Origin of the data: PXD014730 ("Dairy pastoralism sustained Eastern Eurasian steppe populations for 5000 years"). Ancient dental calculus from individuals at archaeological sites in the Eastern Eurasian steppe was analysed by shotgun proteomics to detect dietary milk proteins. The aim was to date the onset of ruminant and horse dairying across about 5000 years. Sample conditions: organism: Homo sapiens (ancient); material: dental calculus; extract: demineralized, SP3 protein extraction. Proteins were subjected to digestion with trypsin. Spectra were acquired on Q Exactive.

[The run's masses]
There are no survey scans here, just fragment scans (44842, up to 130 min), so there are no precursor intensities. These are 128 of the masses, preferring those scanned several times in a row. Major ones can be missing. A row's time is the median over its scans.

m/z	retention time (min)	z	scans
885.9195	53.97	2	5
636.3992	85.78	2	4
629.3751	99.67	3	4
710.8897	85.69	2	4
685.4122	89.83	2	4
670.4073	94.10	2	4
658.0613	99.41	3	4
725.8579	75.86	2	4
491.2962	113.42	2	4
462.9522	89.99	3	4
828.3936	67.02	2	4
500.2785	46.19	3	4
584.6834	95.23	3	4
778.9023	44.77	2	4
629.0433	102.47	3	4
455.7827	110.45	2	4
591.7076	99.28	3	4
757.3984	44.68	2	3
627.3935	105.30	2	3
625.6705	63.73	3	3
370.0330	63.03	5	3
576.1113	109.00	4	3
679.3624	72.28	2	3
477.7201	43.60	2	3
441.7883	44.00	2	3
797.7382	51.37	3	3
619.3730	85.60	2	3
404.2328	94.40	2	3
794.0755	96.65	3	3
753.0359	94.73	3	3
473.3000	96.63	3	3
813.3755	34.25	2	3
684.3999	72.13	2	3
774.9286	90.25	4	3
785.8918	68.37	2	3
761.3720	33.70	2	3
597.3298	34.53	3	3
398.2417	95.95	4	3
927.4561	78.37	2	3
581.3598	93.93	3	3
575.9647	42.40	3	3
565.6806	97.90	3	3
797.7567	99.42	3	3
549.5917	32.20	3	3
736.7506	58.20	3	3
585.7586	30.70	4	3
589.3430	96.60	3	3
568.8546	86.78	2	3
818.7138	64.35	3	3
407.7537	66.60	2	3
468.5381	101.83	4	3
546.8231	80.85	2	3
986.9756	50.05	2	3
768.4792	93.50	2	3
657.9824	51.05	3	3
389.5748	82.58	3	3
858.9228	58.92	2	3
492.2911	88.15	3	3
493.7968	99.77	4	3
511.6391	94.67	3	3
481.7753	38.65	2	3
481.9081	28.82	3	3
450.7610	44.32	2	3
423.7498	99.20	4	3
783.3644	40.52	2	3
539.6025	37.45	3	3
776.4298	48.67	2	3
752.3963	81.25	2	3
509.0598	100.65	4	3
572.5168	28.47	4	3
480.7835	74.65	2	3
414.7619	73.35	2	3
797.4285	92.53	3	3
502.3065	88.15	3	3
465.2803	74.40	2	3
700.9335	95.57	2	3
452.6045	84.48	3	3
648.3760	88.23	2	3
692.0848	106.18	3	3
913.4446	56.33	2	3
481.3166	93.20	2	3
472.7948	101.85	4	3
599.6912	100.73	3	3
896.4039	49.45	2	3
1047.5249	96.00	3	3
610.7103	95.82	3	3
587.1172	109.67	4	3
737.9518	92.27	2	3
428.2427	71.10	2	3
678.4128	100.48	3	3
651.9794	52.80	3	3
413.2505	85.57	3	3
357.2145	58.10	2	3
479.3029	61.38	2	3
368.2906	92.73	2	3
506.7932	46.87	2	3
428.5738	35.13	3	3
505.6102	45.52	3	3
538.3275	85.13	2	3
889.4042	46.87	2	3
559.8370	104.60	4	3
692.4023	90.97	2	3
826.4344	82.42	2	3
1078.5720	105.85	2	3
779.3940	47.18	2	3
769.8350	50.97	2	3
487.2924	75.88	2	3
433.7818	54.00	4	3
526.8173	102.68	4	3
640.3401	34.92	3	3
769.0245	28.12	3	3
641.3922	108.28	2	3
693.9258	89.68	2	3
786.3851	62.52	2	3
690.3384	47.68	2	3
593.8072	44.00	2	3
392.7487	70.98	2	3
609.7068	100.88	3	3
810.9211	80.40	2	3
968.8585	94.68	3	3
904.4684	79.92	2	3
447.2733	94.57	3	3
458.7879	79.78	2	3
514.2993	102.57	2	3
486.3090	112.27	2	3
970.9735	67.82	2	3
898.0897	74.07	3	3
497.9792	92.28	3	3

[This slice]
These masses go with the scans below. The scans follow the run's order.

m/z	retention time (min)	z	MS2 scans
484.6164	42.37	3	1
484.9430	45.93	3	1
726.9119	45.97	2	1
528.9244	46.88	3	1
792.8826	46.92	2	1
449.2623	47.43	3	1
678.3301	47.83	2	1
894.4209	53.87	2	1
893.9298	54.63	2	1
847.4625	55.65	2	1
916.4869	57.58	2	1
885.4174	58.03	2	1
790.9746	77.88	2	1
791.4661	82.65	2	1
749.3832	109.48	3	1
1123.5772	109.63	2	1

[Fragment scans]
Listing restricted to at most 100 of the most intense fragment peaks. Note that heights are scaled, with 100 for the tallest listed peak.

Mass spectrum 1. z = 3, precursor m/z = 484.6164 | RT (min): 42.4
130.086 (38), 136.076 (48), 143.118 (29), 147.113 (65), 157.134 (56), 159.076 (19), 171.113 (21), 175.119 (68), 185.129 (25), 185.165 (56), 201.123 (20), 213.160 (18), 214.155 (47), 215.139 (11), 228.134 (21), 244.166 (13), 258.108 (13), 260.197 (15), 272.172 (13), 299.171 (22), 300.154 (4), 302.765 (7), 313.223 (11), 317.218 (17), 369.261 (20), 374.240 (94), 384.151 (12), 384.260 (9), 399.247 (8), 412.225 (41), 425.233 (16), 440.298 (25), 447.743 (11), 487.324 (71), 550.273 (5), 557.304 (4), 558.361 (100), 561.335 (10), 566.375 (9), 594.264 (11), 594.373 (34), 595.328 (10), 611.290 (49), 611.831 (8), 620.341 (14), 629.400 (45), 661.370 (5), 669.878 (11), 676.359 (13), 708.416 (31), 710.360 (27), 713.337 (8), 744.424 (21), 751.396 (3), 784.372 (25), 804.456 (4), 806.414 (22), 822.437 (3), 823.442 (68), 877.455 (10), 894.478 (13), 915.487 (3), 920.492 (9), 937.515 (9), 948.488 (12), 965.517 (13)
Peak assignments: 130.086 = y(1)-NH3, 143.118 = internal-IG-CO, 147.113 = y(1), 157.134 = internal-AI-CO, 171.113 = internal-IG, 185.129 = internal-AI, 185.165 = a(2), 213.160 = b(2), 228.134 = internal-IGG, 244.166 = y(5)^2, 258.108 = internal-DAA, 260.197 = y(2), 299.171 = internal-AIGG, 317.218 = y(3), 369.261 = b(3), 374.240 = y(4), 384.151 = internal-PGND, 412.225 = b(8)^2, 440.298 = b(4), 447.743 = b(9)^2, 487.324 = y(5), 558.361 = y(6), 566.375 = a(6), 594.373 = b(6), 611.831 = y(13)-NH3^2, 620.341 = y(13)^2, 629.400 = y(7), 661.370 = y(14)-NH3^2, 669.878 = y(14)^2, 708.416 = b(7), 744.424 = y(8), 806.414 = b(8)-NH3, 823.442 = b(8), 877.455 = b(9)-NH3, 894.478 = b(9), 915.487 = y(10), 937.515 = a(10), 948.488 = b(10)-NH3, 965.517 = b(10)
Suggested sequence: LVRAPGNDAAIGGLK - secure, 99%

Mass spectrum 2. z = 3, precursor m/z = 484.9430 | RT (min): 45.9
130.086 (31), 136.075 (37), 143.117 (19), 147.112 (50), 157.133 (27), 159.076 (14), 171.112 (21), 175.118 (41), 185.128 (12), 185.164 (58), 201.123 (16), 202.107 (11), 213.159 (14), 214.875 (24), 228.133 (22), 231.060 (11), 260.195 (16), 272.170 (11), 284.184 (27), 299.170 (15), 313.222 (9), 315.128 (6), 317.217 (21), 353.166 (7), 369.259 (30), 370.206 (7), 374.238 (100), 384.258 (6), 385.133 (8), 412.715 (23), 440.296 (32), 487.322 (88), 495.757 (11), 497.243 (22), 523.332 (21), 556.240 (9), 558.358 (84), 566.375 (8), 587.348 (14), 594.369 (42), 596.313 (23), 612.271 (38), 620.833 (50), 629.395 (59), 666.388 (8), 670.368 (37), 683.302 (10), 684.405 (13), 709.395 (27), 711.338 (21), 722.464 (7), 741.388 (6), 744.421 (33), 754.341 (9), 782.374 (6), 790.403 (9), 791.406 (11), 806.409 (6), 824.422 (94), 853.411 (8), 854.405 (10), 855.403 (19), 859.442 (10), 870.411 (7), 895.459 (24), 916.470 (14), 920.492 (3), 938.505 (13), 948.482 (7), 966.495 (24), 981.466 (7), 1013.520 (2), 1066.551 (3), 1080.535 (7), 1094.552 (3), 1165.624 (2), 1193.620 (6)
Relative to scan 1, the neutral mass is about 0.98 Da heavier. The peaks in common include scan 1's y(1), y(2), y(3), y(4), y(5), y(6), y(7) and y(8). Shifted by that mass, divided by the ion's charge: scan 1's b(7) to 709.395, b(8) to 824.422, b(8)^2 to 412.715, b(9) to 895.459, b(10) to 966.495.
Peak assignments: 130.086 = y(1)-NH3, 143.117 = internal-IG-CO, 147.112 = y(1), 157.133 = internal-AI-CO, 171.112 = internal-IG, 185.128 = internal-AI, 185.164 = a(2), 213.159 = b(2), 228.133 = internal-IGG, 231.060 = internal-N[+0.9840]D, 260.195 = y(2), 299.170 = internal-AIGG, 317.217 = y(3), 369.259 = b(3), 374.238 = y(4), 385.133 = internal-PGN[+0.9840]D, 412.715 = b(8)^2, 440.296 = b(4), 487.322 = y(5), 558.358 = y(6), 566.375 = a(6), 594.369 = b(6), 620.833 = y(13)^2, 629.395 = y(7), 670.368 = y(14)^2, 709.395 = b(7), 744.421 = y(8), 806.409 = b(8)-H2O, 824.422 = b(8), 859.442 = y(9), 895.459 = b(9), 916.470 = y(10), 938.505 = a(10), 948.482 = b(10)-H2O, 966.495 = b(10), 1013.520 = y(11), 1066.551 = y(12)-H2O, 1165.624 = a(13), 1193.620 = b(13)
Suggested sequence: LVRAPGN[+0.9840]DAAIGGLK - secure, 99%

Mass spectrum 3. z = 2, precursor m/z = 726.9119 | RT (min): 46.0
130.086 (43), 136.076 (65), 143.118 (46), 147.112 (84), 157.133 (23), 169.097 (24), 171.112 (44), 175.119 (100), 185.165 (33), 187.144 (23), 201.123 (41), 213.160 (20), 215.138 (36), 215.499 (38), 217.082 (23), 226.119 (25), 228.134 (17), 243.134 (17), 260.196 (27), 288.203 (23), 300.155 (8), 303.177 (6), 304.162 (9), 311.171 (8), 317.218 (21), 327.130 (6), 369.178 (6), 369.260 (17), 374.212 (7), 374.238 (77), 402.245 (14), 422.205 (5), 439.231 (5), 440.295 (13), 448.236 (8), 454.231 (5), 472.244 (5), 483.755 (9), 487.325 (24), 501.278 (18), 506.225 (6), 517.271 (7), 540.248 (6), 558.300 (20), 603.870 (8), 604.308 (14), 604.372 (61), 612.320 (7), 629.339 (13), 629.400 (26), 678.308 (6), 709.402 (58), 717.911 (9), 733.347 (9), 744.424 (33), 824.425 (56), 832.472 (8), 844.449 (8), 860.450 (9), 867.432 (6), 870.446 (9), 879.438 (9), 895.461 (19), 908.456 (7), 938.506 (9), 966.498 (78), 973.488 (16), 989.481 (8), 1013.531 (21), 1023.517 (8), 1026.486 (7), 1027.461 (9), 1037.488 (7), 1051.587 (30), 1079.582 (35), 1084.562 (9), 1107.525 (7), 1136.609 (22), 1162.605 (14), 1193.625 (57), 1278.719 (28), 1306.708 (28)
The same neutral mass as scan 2, in a different charge state and at about the same time. The peaks in common include that scan's y(1), y(2), y(3), y(4), y(5), y(7), y(8) and y(11).
Peak assignments: 130.086 = y(1)-NH3, 143.118 = internal-IG-CO, 147.112 = y(1), 169.097 = internal-AP, 171.112 = internal-IG, 185.165 = a(2), 213.160 = b(2), 226.119 = internal-APG, 228.134 = internal-IGG, 260.196 = y(2), 317.218 = y(3), 369.260 = b(3), 374.238 = y(4), 439.231 = b(9)-H2O^2, 440.295 = b(4), 448.236 = b(9)^2, 483.755 = b(10)^2, 487.325 = y(5), 612.320 = y(13)-NH3^2, 629.400 = y(7), 709.402 = b(7), 717.911 = precursor-H2O^2, 744.424 = y(8), 824.425 = b(8), 895.461 = b(9), 938.506 = a(10), 966.498 = b(10), 1013.531 = y(11), 1051.587 = a(11), 1079.582 = b(11), 1084.562 = y(12), 1136.609 = b(12), 1193.625 = b(13), 1278.719 = a(14), 1306.708 = b(14)
Suggested sequence: LVRAPGN[+0.9840]DAAIGGLK - secure, 98%

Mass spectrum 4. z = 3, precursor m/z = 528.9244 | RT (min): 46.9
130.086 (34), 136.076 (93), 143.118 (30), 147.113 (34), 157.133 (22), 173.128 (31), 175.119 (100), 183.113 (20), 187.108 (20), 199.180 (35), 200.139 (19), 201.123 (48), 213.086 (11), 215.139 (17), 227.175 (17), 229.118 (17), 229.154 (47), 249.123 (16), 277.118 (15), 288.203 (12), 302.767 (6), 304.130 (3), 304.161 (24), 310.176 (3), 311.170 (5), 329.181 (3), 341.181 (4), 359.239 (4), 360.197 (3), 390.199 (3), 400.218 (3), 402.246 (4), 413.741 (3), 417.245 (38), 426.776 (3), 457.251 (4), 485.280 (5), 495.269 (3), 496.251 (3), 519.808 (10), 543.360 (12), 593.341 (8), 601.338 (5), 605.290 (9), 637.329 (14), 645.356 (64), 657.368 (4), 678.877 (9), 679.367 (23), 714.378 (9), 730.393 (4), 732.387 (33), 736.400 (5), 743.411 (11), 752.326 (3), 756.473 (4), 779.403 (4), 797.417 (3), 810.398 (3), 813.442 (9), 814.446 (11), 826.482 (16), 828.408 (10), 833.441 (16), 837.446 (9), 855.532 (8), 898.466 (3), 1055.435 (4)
Peak assignments: 175.119 = y(1), 183.113 = b(2)-NH3, 200.139 = b(2), 304.161 = y(2), 400.218 = y(3)-NH3, 417.245 = y(3), 605.290 = b(5), 645.356 = y(5), 714.378 = y(6)-H2O, 732.387 = y(6), 752.326 = b(6), 833.441 = y(7), 1055.435 = b(9)
Suggested sequence: AKFEEM[+15.9949]TSDLLER - probable, 95%

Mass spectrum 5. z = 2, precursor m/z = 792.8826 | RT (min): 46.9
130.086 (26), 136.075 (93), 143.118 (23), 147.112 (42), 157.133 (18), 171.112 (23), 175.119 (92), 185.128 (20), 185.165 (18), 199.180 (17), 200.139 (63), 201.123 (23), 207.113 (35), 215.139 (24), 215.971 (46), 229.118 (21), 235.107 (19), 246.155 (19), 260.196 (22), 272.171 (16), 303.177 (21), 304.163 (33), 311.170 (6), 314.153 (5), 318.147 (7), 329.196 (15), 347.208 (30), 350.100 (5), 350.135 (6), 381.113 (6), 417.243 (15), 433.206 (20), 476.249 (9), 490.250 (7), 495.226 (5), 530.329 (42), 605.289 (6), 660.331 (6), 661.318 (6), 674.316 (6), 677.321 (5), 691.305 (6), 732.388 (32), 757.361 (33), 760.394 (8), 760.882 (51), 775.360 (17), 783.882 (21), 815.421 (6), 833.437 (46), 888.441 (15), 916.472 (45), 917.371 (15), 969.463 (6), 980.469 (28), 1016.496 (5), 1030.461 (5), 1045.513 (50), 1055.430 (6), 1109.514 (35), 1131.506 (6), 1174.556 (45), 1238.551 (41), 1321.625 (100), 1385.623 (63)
Same neutral mass as scan 4, at another charge and at about the same time. Recurring here: scan 4's b(2), b(5), b(9), y(1), y(2), y(3), y(6) and y(7).
Peak assignments: 175.119 = y(1), 200.139 = b(2), 304.163 = y(2), 329.196 = b(3)-H2O, 347.208 = b(3), 417.243 = y(3), 476.249 = b(4), 530.329 = y(4), 605.289 = b(5), 732.388 = y(6), 757.361 = y(12)^2, 760.882 = precursor-CH4SO^2, 783.882 = precursor-H2O^2, 815.421 = y(7)-H2O, 833.437 = y(7), 916.472 = y(8)-CH4SO, 980.469 = y(8), 1045.513 = y(9)-CH4SO, 1055.430 = b(9), 1109.514 = y(9), 1174.556 = y(10)-CH4SO, 1238.551 = y(10), 1321.625 = y(11)-CH4SO, 1385.623 = y(11)
Suggested sequence: AKFEEM[+15.9949]TSDLLER - secure, 99%

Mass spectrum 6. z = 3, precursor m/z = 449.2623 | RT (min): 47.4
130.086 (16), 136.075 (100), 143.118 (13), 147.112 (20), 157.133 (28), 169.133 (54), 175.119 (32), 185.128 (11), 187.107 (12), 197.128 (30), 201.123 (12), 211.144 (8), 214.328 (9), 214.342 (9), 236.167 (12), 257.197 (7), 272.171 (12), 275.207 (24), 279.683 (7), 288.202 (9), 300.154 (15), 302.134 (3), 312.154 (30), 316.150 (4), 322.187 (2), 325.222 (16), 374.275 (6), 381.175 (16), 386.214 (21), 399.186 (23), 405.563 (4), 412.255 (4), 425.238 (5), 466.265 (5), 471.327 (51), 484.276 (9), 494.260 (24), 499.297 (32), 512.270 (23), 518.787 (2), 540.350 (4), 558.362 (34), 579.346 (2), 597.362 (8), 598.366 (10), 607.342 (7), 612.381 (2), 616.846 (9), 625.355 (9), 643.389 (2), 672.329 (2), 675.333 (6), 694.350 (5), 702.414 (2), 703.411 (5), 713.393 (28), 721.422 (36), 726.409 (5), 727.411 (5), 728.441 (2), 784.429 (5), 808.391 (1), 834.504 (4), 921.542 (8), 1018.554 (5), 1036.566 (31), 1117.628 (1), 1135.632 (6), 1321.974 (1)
Peak assignments: 130.086 = y(1)-NH3, 136.075 = imm. Y, 147.112 = y(1), 169.133 = internal-PV-CO, 197.128 = internal-PV, 201.123 = internal-SI, 211.144 = b(2), 236.167 = y(4)^2, 257.197 = y(2)-H2O, 275.207 = y(2), 279.683 = y(5)^2, 302.134 = internal-VDS, 312.154 = internal-PVD, 316.150 = internal-DSI, 325.222 = internal-PVK, 374.275 = y(3), 399.186 = internal-PVDS, 412.255 = internal-SPVK, 425.238 = b(4), 471.327 = y(4), 484.276 = a(5), 494.260 = b(5)-H2O, 512.270 = b(5), 518.787 = y(9)^2, 540.350 = y(5)-H2O, 558.362 = y(5), 597.362 = a(6), 607.342 = b(6)-H2O, 616.846 = y(11)^2, 625.355 = b(6), 675.333 = internal-PVDSIY, 703.411 = y(6)-H2O, 721.422 = y(6), 834.504 = y(7), 921.542 = y(8), 1018.554 = y(9)-H2O, 1036.566 = y(9), 1117.628 = y(10)-H2O, 1135.632 = y(10)
Suggested sequence: IPVDSIYSPVKK - secure, 99%

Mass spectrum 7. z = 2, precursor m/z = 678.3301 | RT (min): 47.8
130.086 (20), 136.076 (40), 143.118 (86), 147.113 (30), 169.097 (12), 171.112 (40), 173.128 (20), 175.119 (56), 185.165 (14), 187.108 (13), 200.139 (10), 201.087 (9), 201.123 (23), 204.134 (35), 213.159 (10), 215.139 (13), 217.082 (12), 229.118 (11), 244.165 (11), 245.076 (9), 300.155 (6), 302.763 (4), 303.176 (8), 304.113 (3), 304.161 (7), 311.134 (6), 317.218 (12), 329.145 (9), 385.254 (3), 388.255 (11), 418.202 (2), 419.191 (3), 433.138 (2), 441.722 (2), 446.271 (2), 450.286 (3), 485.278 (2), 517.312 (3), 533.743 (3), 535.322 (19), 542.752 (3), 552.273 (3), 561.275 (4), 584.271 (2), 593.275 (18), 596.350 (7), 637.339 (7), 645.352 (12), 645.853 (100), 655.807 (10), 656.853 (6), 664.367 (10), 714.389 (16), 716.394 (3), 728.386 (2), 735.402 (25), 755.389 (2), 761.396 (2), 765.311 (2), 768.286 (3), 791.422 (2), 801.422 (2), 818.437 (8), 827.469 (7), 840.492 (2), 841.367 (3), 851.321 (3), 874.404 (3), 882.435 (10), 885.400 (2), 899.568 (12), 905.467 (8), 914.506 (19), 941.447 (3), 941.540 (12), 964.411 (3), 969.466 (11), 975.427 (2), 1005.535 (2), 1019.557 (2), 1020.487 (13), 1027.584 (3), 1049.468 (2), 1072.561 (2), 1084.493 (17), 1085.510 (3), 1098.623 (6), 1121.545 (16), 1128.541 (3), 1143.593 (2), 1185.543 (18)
Peak assignments: 130.086 = y(1)-NH3, 143.118 = a(2), 147.113 = y(1), 171.112 = b(2), 187.108 = y(2)-NH3, 204.134 = y(2), 244.165 = a(3), 304.113 = internal-TDS, 317.218 = y(3), 388.255 = y(4), 419.191 = internal-AEFA, 441.722 = y(8)^2, 533.743 = y(10)-H2O^2, 535.322 = y(5), 542.752 = y(10)^2, 561.275 = y(11)-CH4SO^2, 584.271 = y(11)-H2O^2, 593.275 = y(11)^2, 664.367 = y(6), 735.402 = y(7), 818.437 = y(8)-CH4SO, 882.435 = y(8), 905.467 = y(9)-CH4SO, 969.466 = y(9), 1084.493 = y(10), 1121.545 = y(11)-CH4SO, 1185.543 = y(11)
Suggested sequence: AVTDSM[+15.9949]AEFALGK - probable, 95%; alternatively AVTDSMSEFALGK - outside chance, 5%

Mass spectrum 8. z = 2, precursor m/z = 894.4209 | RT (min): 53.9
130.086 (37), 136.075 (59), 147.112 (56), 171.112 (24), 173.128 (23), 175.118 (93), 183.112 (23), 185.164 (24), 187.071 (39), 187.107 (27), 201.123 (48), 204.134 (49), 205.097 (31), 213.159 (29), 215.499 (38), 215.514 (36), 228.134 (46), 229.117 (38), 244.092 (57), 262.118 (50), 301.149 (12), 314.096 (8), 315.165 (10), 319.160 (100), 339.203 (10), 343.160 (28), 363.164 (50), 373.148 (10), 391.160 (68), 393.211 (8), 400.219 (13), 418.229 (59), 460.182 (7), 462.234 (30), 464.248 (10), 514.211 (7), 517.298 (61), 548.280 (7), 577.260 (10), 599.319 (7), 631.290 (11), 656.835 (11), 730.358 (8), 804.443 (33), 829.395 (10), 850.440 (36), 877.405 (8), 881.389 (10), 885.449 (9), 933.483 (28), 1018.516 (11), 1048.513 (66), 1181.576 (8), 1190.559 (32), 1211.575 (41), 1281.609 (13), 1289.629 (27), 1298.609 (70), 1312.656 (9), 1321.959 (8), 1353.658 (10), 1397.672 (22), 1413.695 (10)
Peak assignments: 130.086 = y(1)-NH3, 136.075 = imm. Y, 147.112 = y(1), 173.128 = internal-SI-CO, 183.112 = internal-SI-H2O, 185.164 = internal-IV-CO, 187.071 = internal-GE, 187.107 = y(2)-NH3, 201.123 = internal-SI, 204.134 = y(2), 205.097 = b(2), 213.159 = internal-IV, 229.117 = internal-EV, 244.092 = internal-GGE, 262.118 = b(3), 301.149 = y(3)-H2O, 319.160 = y(3), 343.160 = internal-GGEV, 363.164 = a(4), 373.148 = b(4)-H2O, 391.160 = b(4), 400.219 = y(4)-H2O, 418.229 = y(4), 517.298 = y(5), 577.260 = b(6), 804.443 = y(8), 933.483 = y(9), 1048.513 = y(10), 1211.575 = y(11), 1298.609 = y(12), 1397.672 = y(13)
Suggested sequence: FGGEVSYDESSIVVN[+0.9840]GK - secure, 99%

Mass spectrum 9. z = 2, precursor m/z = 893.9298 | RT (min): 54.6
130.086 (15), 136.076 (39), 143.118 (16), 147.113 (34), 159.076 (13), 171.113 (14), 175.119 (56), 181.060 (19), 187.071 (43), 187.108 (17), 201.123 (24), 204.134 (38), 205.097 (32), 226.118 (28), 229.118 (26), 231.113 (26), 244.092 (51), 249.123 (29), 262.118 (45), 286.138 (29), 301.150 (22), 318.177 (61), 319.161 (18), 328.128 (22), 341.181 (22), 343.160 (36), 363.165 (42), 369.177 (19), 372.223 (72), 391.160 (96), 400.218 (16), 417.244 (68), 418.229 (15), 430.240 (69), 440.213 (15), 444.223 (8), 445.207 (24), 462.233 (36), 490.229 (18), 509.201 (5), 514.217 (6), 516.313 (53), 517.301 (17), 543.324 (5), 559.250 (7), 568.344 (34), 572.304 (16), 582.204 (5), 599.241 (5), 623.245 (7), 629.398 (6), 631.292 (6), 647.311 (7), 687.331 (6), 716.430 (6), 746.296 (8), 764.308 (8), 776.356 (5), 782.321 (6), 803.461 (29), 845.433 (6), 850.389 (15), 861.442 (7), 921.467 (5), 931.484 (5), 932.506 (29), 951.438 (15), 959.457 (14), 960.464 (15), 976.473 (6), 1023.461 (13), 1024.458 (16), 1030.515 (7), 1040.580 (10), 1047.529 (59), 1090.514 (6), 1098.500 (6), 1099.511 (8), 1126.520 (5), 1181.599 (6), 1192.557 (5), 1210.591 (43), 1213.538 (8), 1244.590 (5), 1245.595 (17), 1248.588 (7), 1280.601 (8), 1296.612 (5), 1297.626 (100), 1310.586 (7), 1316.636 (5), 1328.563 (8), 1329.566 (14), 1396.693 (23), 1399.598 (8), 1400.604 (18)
Relative to scan 8, this peptide measures about 0.98 Da lighter. Shared peaks include scan 8's b(2), b(3), b(4), y(1) and y(2). Moved by the same mass: scan 8's y(3) to 318.177, y(4) to 417.244, y(5) to 516.313, y(8) to 803.461, y(9) to 932.506.
Peak assignments: 130.086 = y(1)-NH3, 136.076 = imm. Y, 147.113 = y(1), 159.076 = internal-GE-CO, 187.071 = internal-GE, 187.108 = y(2)-NH3, 201.123 = internal-SI, 204.134 = y(2), 205.097 = b(2), 229.118 = internal-EV, 244.092 = internal-GGE, 262.118 = b(3), 286.138 = internal-GEV, 301.150 = y(3)-NH3, 318.177 = y(3), 343.160 = internal-GGEV, 363.165 = a(4), 391.160 = b(4), 400.218 = y(4)-NH3, 417.244 = y(4), 462.233 = a(5), 490.229 = b(5), 516.313 = y(5), 559.250 = b(6)-H2O, 629.398 = y(6), 716.430 = y(7), 803.461 = y(8), 932.506 = y(9), 1047.529 = y(10), 1210.591 = y(11), 1280.601 = y(12)-NH3, 1297.626 = y(12), 1396.693 = y(13)
Suggested sequence: FGGEVSYDESSIVVNGK - secure, 99%

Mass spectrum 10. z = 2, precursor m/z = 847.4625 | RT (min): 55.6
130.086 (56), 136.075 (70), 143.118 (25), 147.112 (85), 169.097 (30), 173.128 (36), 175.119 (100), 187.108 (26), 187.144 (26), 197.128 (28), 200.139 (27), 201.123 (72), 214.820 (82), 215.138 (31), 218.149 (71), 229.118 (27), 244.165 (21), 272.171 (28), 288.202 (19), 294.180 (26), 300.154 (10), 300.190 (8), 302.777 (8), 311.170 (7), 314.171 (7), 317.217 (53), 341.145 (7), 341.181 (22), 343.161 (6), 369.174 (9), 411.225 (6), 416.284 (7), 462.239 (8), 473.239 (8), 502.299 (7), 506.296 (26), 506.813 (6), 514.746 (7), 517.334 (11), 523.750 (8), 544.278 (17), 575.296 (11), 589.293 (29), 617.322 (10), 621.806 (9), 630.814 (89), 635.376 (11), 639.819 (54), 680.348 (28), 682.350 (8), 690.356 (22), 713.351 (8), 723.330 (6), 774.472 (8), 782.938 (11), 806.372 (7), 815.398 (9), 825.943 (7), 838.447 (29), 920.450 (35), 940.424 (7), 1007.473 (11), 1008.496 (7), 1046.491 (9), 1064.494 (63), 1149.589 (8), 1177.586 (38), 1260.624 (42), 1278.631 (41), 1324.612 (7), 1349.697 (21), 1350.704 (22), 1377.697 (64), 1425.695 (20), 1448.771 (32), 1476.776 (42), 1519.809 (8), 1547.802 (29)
Peak assignments: 130.086 = y(1)-NH3, 147.112 = y(1), 187.144 = internal-IT-CO, 197.128 = internal-IT-H2O, 200.139 = y(2)-H2O, 201.123 = y(2)-NH3, 215.138 = internal-IT, 218.149 = y(2), 300.190 = y(3)-NH3, 317.217 = y(3), 416.284 = y(4), 517.334 = y(5), 523.750 = b(10)-H2O^2, 589.293 = b(11)^2, 630.814 = b(12)-H2O^2, 639.819 = b(12)^2, 680.348 = b(13)-H2O^2, 690.356 = b(6), 774.472 = y(8), 782.938 = y(15)^2, 838.447 = precursor-H2O^2, 920.450 = b(8), 1007.473 = b(9), 1046.491 = b(10)-H2O, 1064.494 = b(10), 1149.589 = a(11), 1177.586 = b(11), 1260.624 = b(12)-H2O, 1278.631 = b(12), 1349.697 = a(13), 1350.704 = a(13) isotope, 1377.697 = b(13), 1448.771 = a(14), 1476.776 = b(14), 1519.809 = a(15), 1547.802 = b(15)
Suggested sequence: ERGFTVTESGITVVAK - secure, 99%

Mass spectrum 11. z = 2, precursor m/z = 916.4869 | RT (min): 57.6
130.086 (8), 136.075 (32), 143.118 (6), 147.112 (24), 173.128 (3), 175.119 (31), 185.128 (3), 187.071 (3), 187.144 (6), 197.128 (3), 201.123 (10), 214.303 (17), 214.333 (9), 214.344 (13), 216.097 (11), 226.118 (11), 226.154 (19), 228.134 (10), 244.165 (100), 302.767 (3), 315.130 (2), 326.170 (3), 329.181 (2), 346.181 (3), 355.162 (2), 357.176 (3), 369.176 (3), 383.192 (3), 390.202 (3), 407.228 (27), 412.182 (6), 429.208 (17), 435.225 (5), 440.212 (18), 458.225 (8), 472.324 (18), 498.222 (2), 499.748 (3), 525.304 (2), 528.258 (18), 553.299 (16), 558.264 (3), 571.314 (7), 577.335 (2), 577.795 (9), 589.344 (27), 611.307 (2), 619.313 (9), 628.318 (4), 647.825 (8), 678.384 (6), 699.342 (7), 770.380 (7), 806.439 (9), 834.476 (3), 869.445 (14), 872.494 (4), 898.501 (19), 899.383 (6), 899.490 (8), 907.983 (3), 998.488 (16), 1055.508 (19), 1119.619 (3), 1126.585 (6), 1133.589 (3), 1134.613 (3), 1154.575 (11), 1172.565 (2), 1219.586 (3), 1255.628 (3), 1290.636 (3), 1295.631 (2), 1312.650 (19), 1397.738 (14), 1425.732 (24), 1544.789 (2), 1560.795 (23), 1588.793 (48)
Peak assignments: 130.086 = y(1)-NH3, 136.075 = imm. Y, 147.112 = y(1), 173.128 = internal-VT-CO, 187.071 = internal-GE, 201.123 = internal-VT, 226.154 = y(2)-H2O, 244.165 = y(2), 315.130 = internal-AGGE, 357.176 = internal-AVEG, 390.202 = y(3)-NH3, 407.228 = y(3), 435.225 = b(9)^2, 499.748 = b(10)^2, 528.258 = b(11)^2, 577.335 = y(5), 577.795 = b(12)^2, 619.313 = b(13)-H2O^2, 628.318 = b(13)^2, 647.825 = b(14)-H2O^2, 678.384 = y(6), 699.342 = b(7), 770.380 = b(8), 834.476 = y(8), 869.445 = b(9), 998.488 = b(10), 1055.508 = b(11), 1126.585 = a(12), 1154.575 = b(12), 1255.628 = b(13), 1295.631 = b(14)-NH3, 1312.650 = b(14), 1397.738 = a(15), 1425.732 = b(15), 1560.795 = a(16), 1588.793 = b(16)
Suggested sequence: RAGGEVEAVEGVTGLYPK - secure, 99%

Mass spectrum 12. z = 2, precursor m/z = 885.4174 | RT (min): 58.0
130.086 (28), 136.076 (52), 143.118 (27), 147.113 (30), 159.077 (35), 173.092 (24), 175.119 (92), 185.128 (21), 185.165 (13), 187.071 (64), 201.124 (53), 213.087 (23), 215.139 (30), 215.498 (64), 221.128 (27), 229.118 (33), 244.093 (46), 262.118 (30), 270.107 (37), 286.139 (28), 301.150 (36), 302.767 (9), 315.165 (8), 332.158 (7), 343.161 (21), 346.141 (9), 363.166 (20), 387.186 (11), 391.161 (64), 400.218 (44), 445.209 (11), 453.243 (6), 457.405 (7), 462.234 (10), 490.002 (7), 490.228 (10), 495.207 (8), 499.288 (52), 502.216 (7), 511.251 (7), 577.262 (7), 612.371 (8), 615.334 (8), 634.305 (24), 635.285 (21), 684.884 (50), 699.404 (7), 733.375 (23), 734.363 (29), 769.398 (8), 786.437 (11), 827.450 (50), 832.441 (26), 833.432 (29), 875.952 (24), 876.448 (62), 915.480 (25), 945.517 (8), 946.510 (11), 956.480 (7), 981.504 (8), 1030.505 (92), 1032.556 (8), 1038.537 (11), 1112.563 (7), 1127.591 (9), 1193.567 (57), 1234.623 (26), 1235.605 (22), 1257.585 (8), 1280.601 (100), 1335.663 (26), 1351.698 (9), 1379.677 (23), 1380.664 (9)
Compared with scan 9, the neutral mass is about 17.02 Da lighter. Shared peaks include that scan's b(3), b(4), b(5) and y(1). Moved by the same mass: scan 9's y(3) to 301.150, y(4) to 400.218, y(5) to 499.288, y(6) to 612.371, y(7) to 699.404.
Peak assignments: 130.086 = y(1)-NH3, 136.076 = imm. Y, 147.113 = y(1), 244.093 = internal-GGE, 262.118 = b(3), 286.139 = internal-GEV, 301.150 = y(3), 343.161 = internal-GGEV, 363.166 = a(4), 391.161 = b(4), 400.218 = y(4), 462.234 = a(5), 490.228 = b(5), 499.288 = y(5), 577.262 = b(6), 612.371 = y(6), 699.404 = y(7), 786.437 = y(8), 915.480 = y(9), 1030.505 = y(10), 1193.567 = y(11), 1280.601 = y(12), 1379.677 = y(13)
Suggested sequence: FGGEVSYDESSIVVN[-17.0265]GK - favoured, 75%

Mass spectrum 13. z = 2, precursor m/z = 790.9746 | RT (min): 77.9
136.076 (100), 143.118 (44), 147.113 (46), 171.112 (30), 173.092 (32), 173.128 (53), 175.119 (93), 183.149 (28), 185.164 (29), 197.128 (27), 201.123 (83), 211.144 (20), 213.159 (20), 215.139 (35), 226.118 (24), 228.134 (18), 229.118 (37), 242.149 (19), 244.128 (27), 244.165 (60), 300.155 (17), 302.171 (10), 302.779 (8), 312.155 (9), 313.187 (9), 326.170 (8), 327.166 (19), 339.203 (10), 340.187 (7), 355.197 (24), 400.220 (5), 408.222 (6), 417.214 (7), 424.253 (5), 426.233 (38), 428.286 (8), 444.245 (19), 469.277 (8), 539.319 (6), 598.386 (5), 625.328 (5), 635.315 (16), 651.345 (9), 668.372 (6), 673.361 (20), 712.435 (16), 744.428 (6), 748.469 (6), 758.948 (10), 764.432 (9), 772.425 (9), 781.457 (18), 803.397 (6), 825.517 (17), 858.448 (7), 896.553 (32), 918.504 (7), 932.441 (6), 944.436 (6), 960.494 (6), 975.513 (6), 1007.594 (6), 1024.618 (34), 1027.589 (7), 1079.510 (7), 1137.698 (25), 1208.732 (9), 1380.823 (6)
Peak assignments: 147.113 = y(1), 173.128 = a(2), 201.123 = b(2), 226.118 = internal-TAA-H2O, 242.149 = internal-GIA, 244.128 = internal-TAA, 244.165 = y(2), 302.171 = b(3), 313.187 = internal-AIQ, 355.197 = b(4)-H2O, 426.233 = b(5)-H2O, 428.286 = y(4), 444.245 = b(5), 539.319 = b(6)-H2O, 598.386 = y(6), 712.435 = y(7), 825.517 = y(8), 896.553 = y(9), 1007.594 = y(10)-NH3, 1024.618 = y(10), 1137.698 = y(11), 1208.732 = y(12), 1380.823 = y(14)
Suggested sequence: TVTAAIQAINGIALPK - secure, 99%

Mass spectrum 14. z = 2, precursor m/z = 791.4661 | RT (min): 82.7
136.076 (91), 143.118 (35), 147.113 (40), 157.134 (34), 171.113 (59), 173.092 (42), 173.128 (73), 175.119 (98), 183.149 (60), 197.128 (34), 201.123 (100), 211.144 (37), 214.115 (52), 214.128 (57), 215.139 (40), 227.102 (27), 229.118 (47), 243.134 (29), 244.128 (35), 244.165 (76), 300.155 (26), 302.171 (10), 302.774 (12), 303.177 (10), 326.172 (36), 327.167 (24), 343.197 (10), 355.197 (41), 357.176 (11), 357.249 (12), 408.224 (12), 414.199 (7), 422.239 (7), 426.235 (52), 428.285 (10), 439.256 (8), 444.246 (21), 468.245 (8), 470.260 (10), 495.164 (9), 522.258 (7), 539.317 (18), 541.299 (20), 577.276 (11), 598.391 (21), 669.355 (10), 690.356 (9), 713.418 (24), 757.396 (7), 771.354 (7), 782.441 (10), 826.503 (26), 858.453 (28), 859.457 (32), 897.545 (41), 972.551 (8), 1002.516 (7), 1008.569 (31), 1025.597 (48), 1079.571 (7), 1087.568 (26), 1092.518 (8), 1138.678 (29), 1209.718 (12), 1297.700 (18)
Relative to scan 13, this peptide measures about 0.98 Da heavier. The peaks in common include scan 13's b(2), b(3), b(5), y(1), y(2), y(4) and y(6). Shifted by that mass: scan 13's y(7) to 713.418, y(8) to 826.503, y(9) to 897.545, y(10) to 1025.597, y(11) to 1138.678.
Peak assignments: 147.113 = y(1), 173.128 = a(2), 201.123 = b(2), 244.128 = internal-TAA, 244.165 = y(2), 300.155 = internal-AIN[+0.9840], 302.171 = b(3), 343.197 = internal-VTAA, 355.197 = b(4)-H2O, 357.176 = internal-AIN[+0.9840]G, 357.249 = y(3), 426.235 = b(5)-H2O, 428.285 = y(4), 444.246 = b(5), 539.317 = b(6)-H2O, 598.391 = y(6), 713.418 = y(7), 826.503 = y(8), 897.545 = y(9), 1008.569 = y(10)-NH3, 1025.597 = y(10), 1138.678 = y(11), 1209.718 = y(12)
Suggested sequence: TVTAAIQAIN[+0.9840]GIALPK - secure, 99%

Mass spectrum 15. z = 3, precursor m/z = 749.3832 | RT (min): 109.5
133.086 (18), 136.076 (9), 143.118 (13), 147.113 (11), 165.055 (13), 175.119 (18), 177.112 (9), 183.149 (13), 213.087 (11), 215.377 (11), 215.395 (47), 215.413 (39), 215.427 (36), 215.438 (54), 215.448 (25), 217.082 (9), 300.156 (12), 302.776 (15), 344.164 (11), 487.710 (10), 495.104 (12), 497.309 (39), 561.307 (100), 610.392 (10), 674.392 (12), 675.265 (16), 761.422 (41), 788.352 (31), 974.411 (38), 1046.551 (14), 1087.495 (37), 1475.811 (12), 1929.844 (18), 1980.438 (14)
Peak assignments: 147.113 = y(1), 300.156 = internal-IEG, 344.164 = internal-PVM[+15.9949], 497.309 = y(5)-CH4SO, 561.307 = y(5), 610.392 = y(6)-CH4SO, 674.392 = y(6), 675.265 = b(6), 761.422 = y(7), 788.352 = b(7), 974.411 = b(9), 1046.551 = y(10), 1087.495 = b(10)
Suggested sequence: M[+15.9949]SDPDLIEGIIDAVSIPVM[+15.9949]AK - probable, 90%

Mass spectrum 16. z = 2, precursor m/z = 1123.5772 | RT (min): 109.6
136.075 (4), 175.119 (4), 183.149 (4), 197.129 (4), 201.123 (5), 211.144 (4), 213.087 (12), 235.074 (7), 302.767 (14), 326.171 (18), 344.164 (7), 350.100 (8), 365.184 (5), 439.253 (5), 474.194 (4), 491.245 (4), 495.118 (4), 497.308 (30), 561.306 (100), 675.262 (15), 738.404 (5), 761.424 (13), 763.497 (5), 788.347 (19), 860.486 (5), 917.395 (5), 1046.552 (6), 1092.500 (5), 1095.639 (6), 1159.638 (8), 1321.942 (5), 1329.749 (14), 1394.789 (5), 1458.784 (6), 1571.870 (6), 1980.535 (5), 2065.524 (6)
The same neutral mass as scan 15, at another charge and at about the same time. The peaks in common include scan 15's b(6), b(7), y(5), y(7) and y(10).
Peak assignments: 183.149 = internal-IP-CO, 197.129 = internal-PV, 201.123 = y(2)-NH3, 211.144 = internal-IP, 213.087 = internal-DP, 235.074 = b(2), 326.171 = internal-PDL, 344.164 = internal-PVM[+15.9949], 350.100 = b(3), 365.184 = y(3), 439.253 = internal-PDLI, 497.308 = y(5)-CH4SO, 561.306 = y(5), 675.262 = b(6), 761.424 = y(7), 788.347 = b(7), 860.486 = y(8), 917.395 = b(8), 1046.552 = y(10), 1095.639 = y(11)-CH4SO, 1159.638 = y(11), 1329.749 = y(13), 1394.789 = y(14)-CH4SO, 1458.784 = y(14), 1571.870 = y(15)
Suggested sequence: M[+15.9949]SDPDLIEGIIDAVSIPVM[+15.9949]AK - probable, 90%

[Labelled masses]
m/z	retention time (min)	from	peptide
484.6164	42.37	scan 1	LVRAPGNDAAIGGLK
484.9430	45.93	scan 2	LVRAPGN[+0.9840]DAAIGGLK
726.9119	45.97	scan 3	LVRAPGN[+0.9840]DAAIGGLK
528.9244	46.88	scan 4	AKFEEM[+15.9949]TSDLLER
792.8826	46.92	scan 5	AKFEEM[+15.9949]TSDLLER
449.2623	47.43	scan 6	IPVDSIYSPVKK
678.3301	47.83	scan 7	AVTDSM[+15.9949]AEFALGK
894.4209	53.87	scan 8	FGGEVSYDESSIVVN[+0.9840]GK
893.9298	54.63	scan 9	FGGEVSYDESSIVVNGK
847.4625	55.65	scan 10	ERGFTVTESGITVVAK
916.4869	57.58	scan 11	RAGGEVEAVEGVTGLYPK
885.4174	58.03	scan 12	FGGEVSYDESSIVVN[-17.0265]GK (uncertain)
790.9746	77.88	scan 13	TVTAAIQAINGIALPK
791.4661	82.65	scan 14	TVTAAIQAIN[+0.9840]GIALPK
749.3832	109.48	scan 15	M[+15.9949]SDPDLIEGIIDAVSIPVM[+15.9949]AK
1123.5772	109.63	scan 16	M[+15.9949]SDPDLIEGIIDAVSIPVM[+15.9949]AK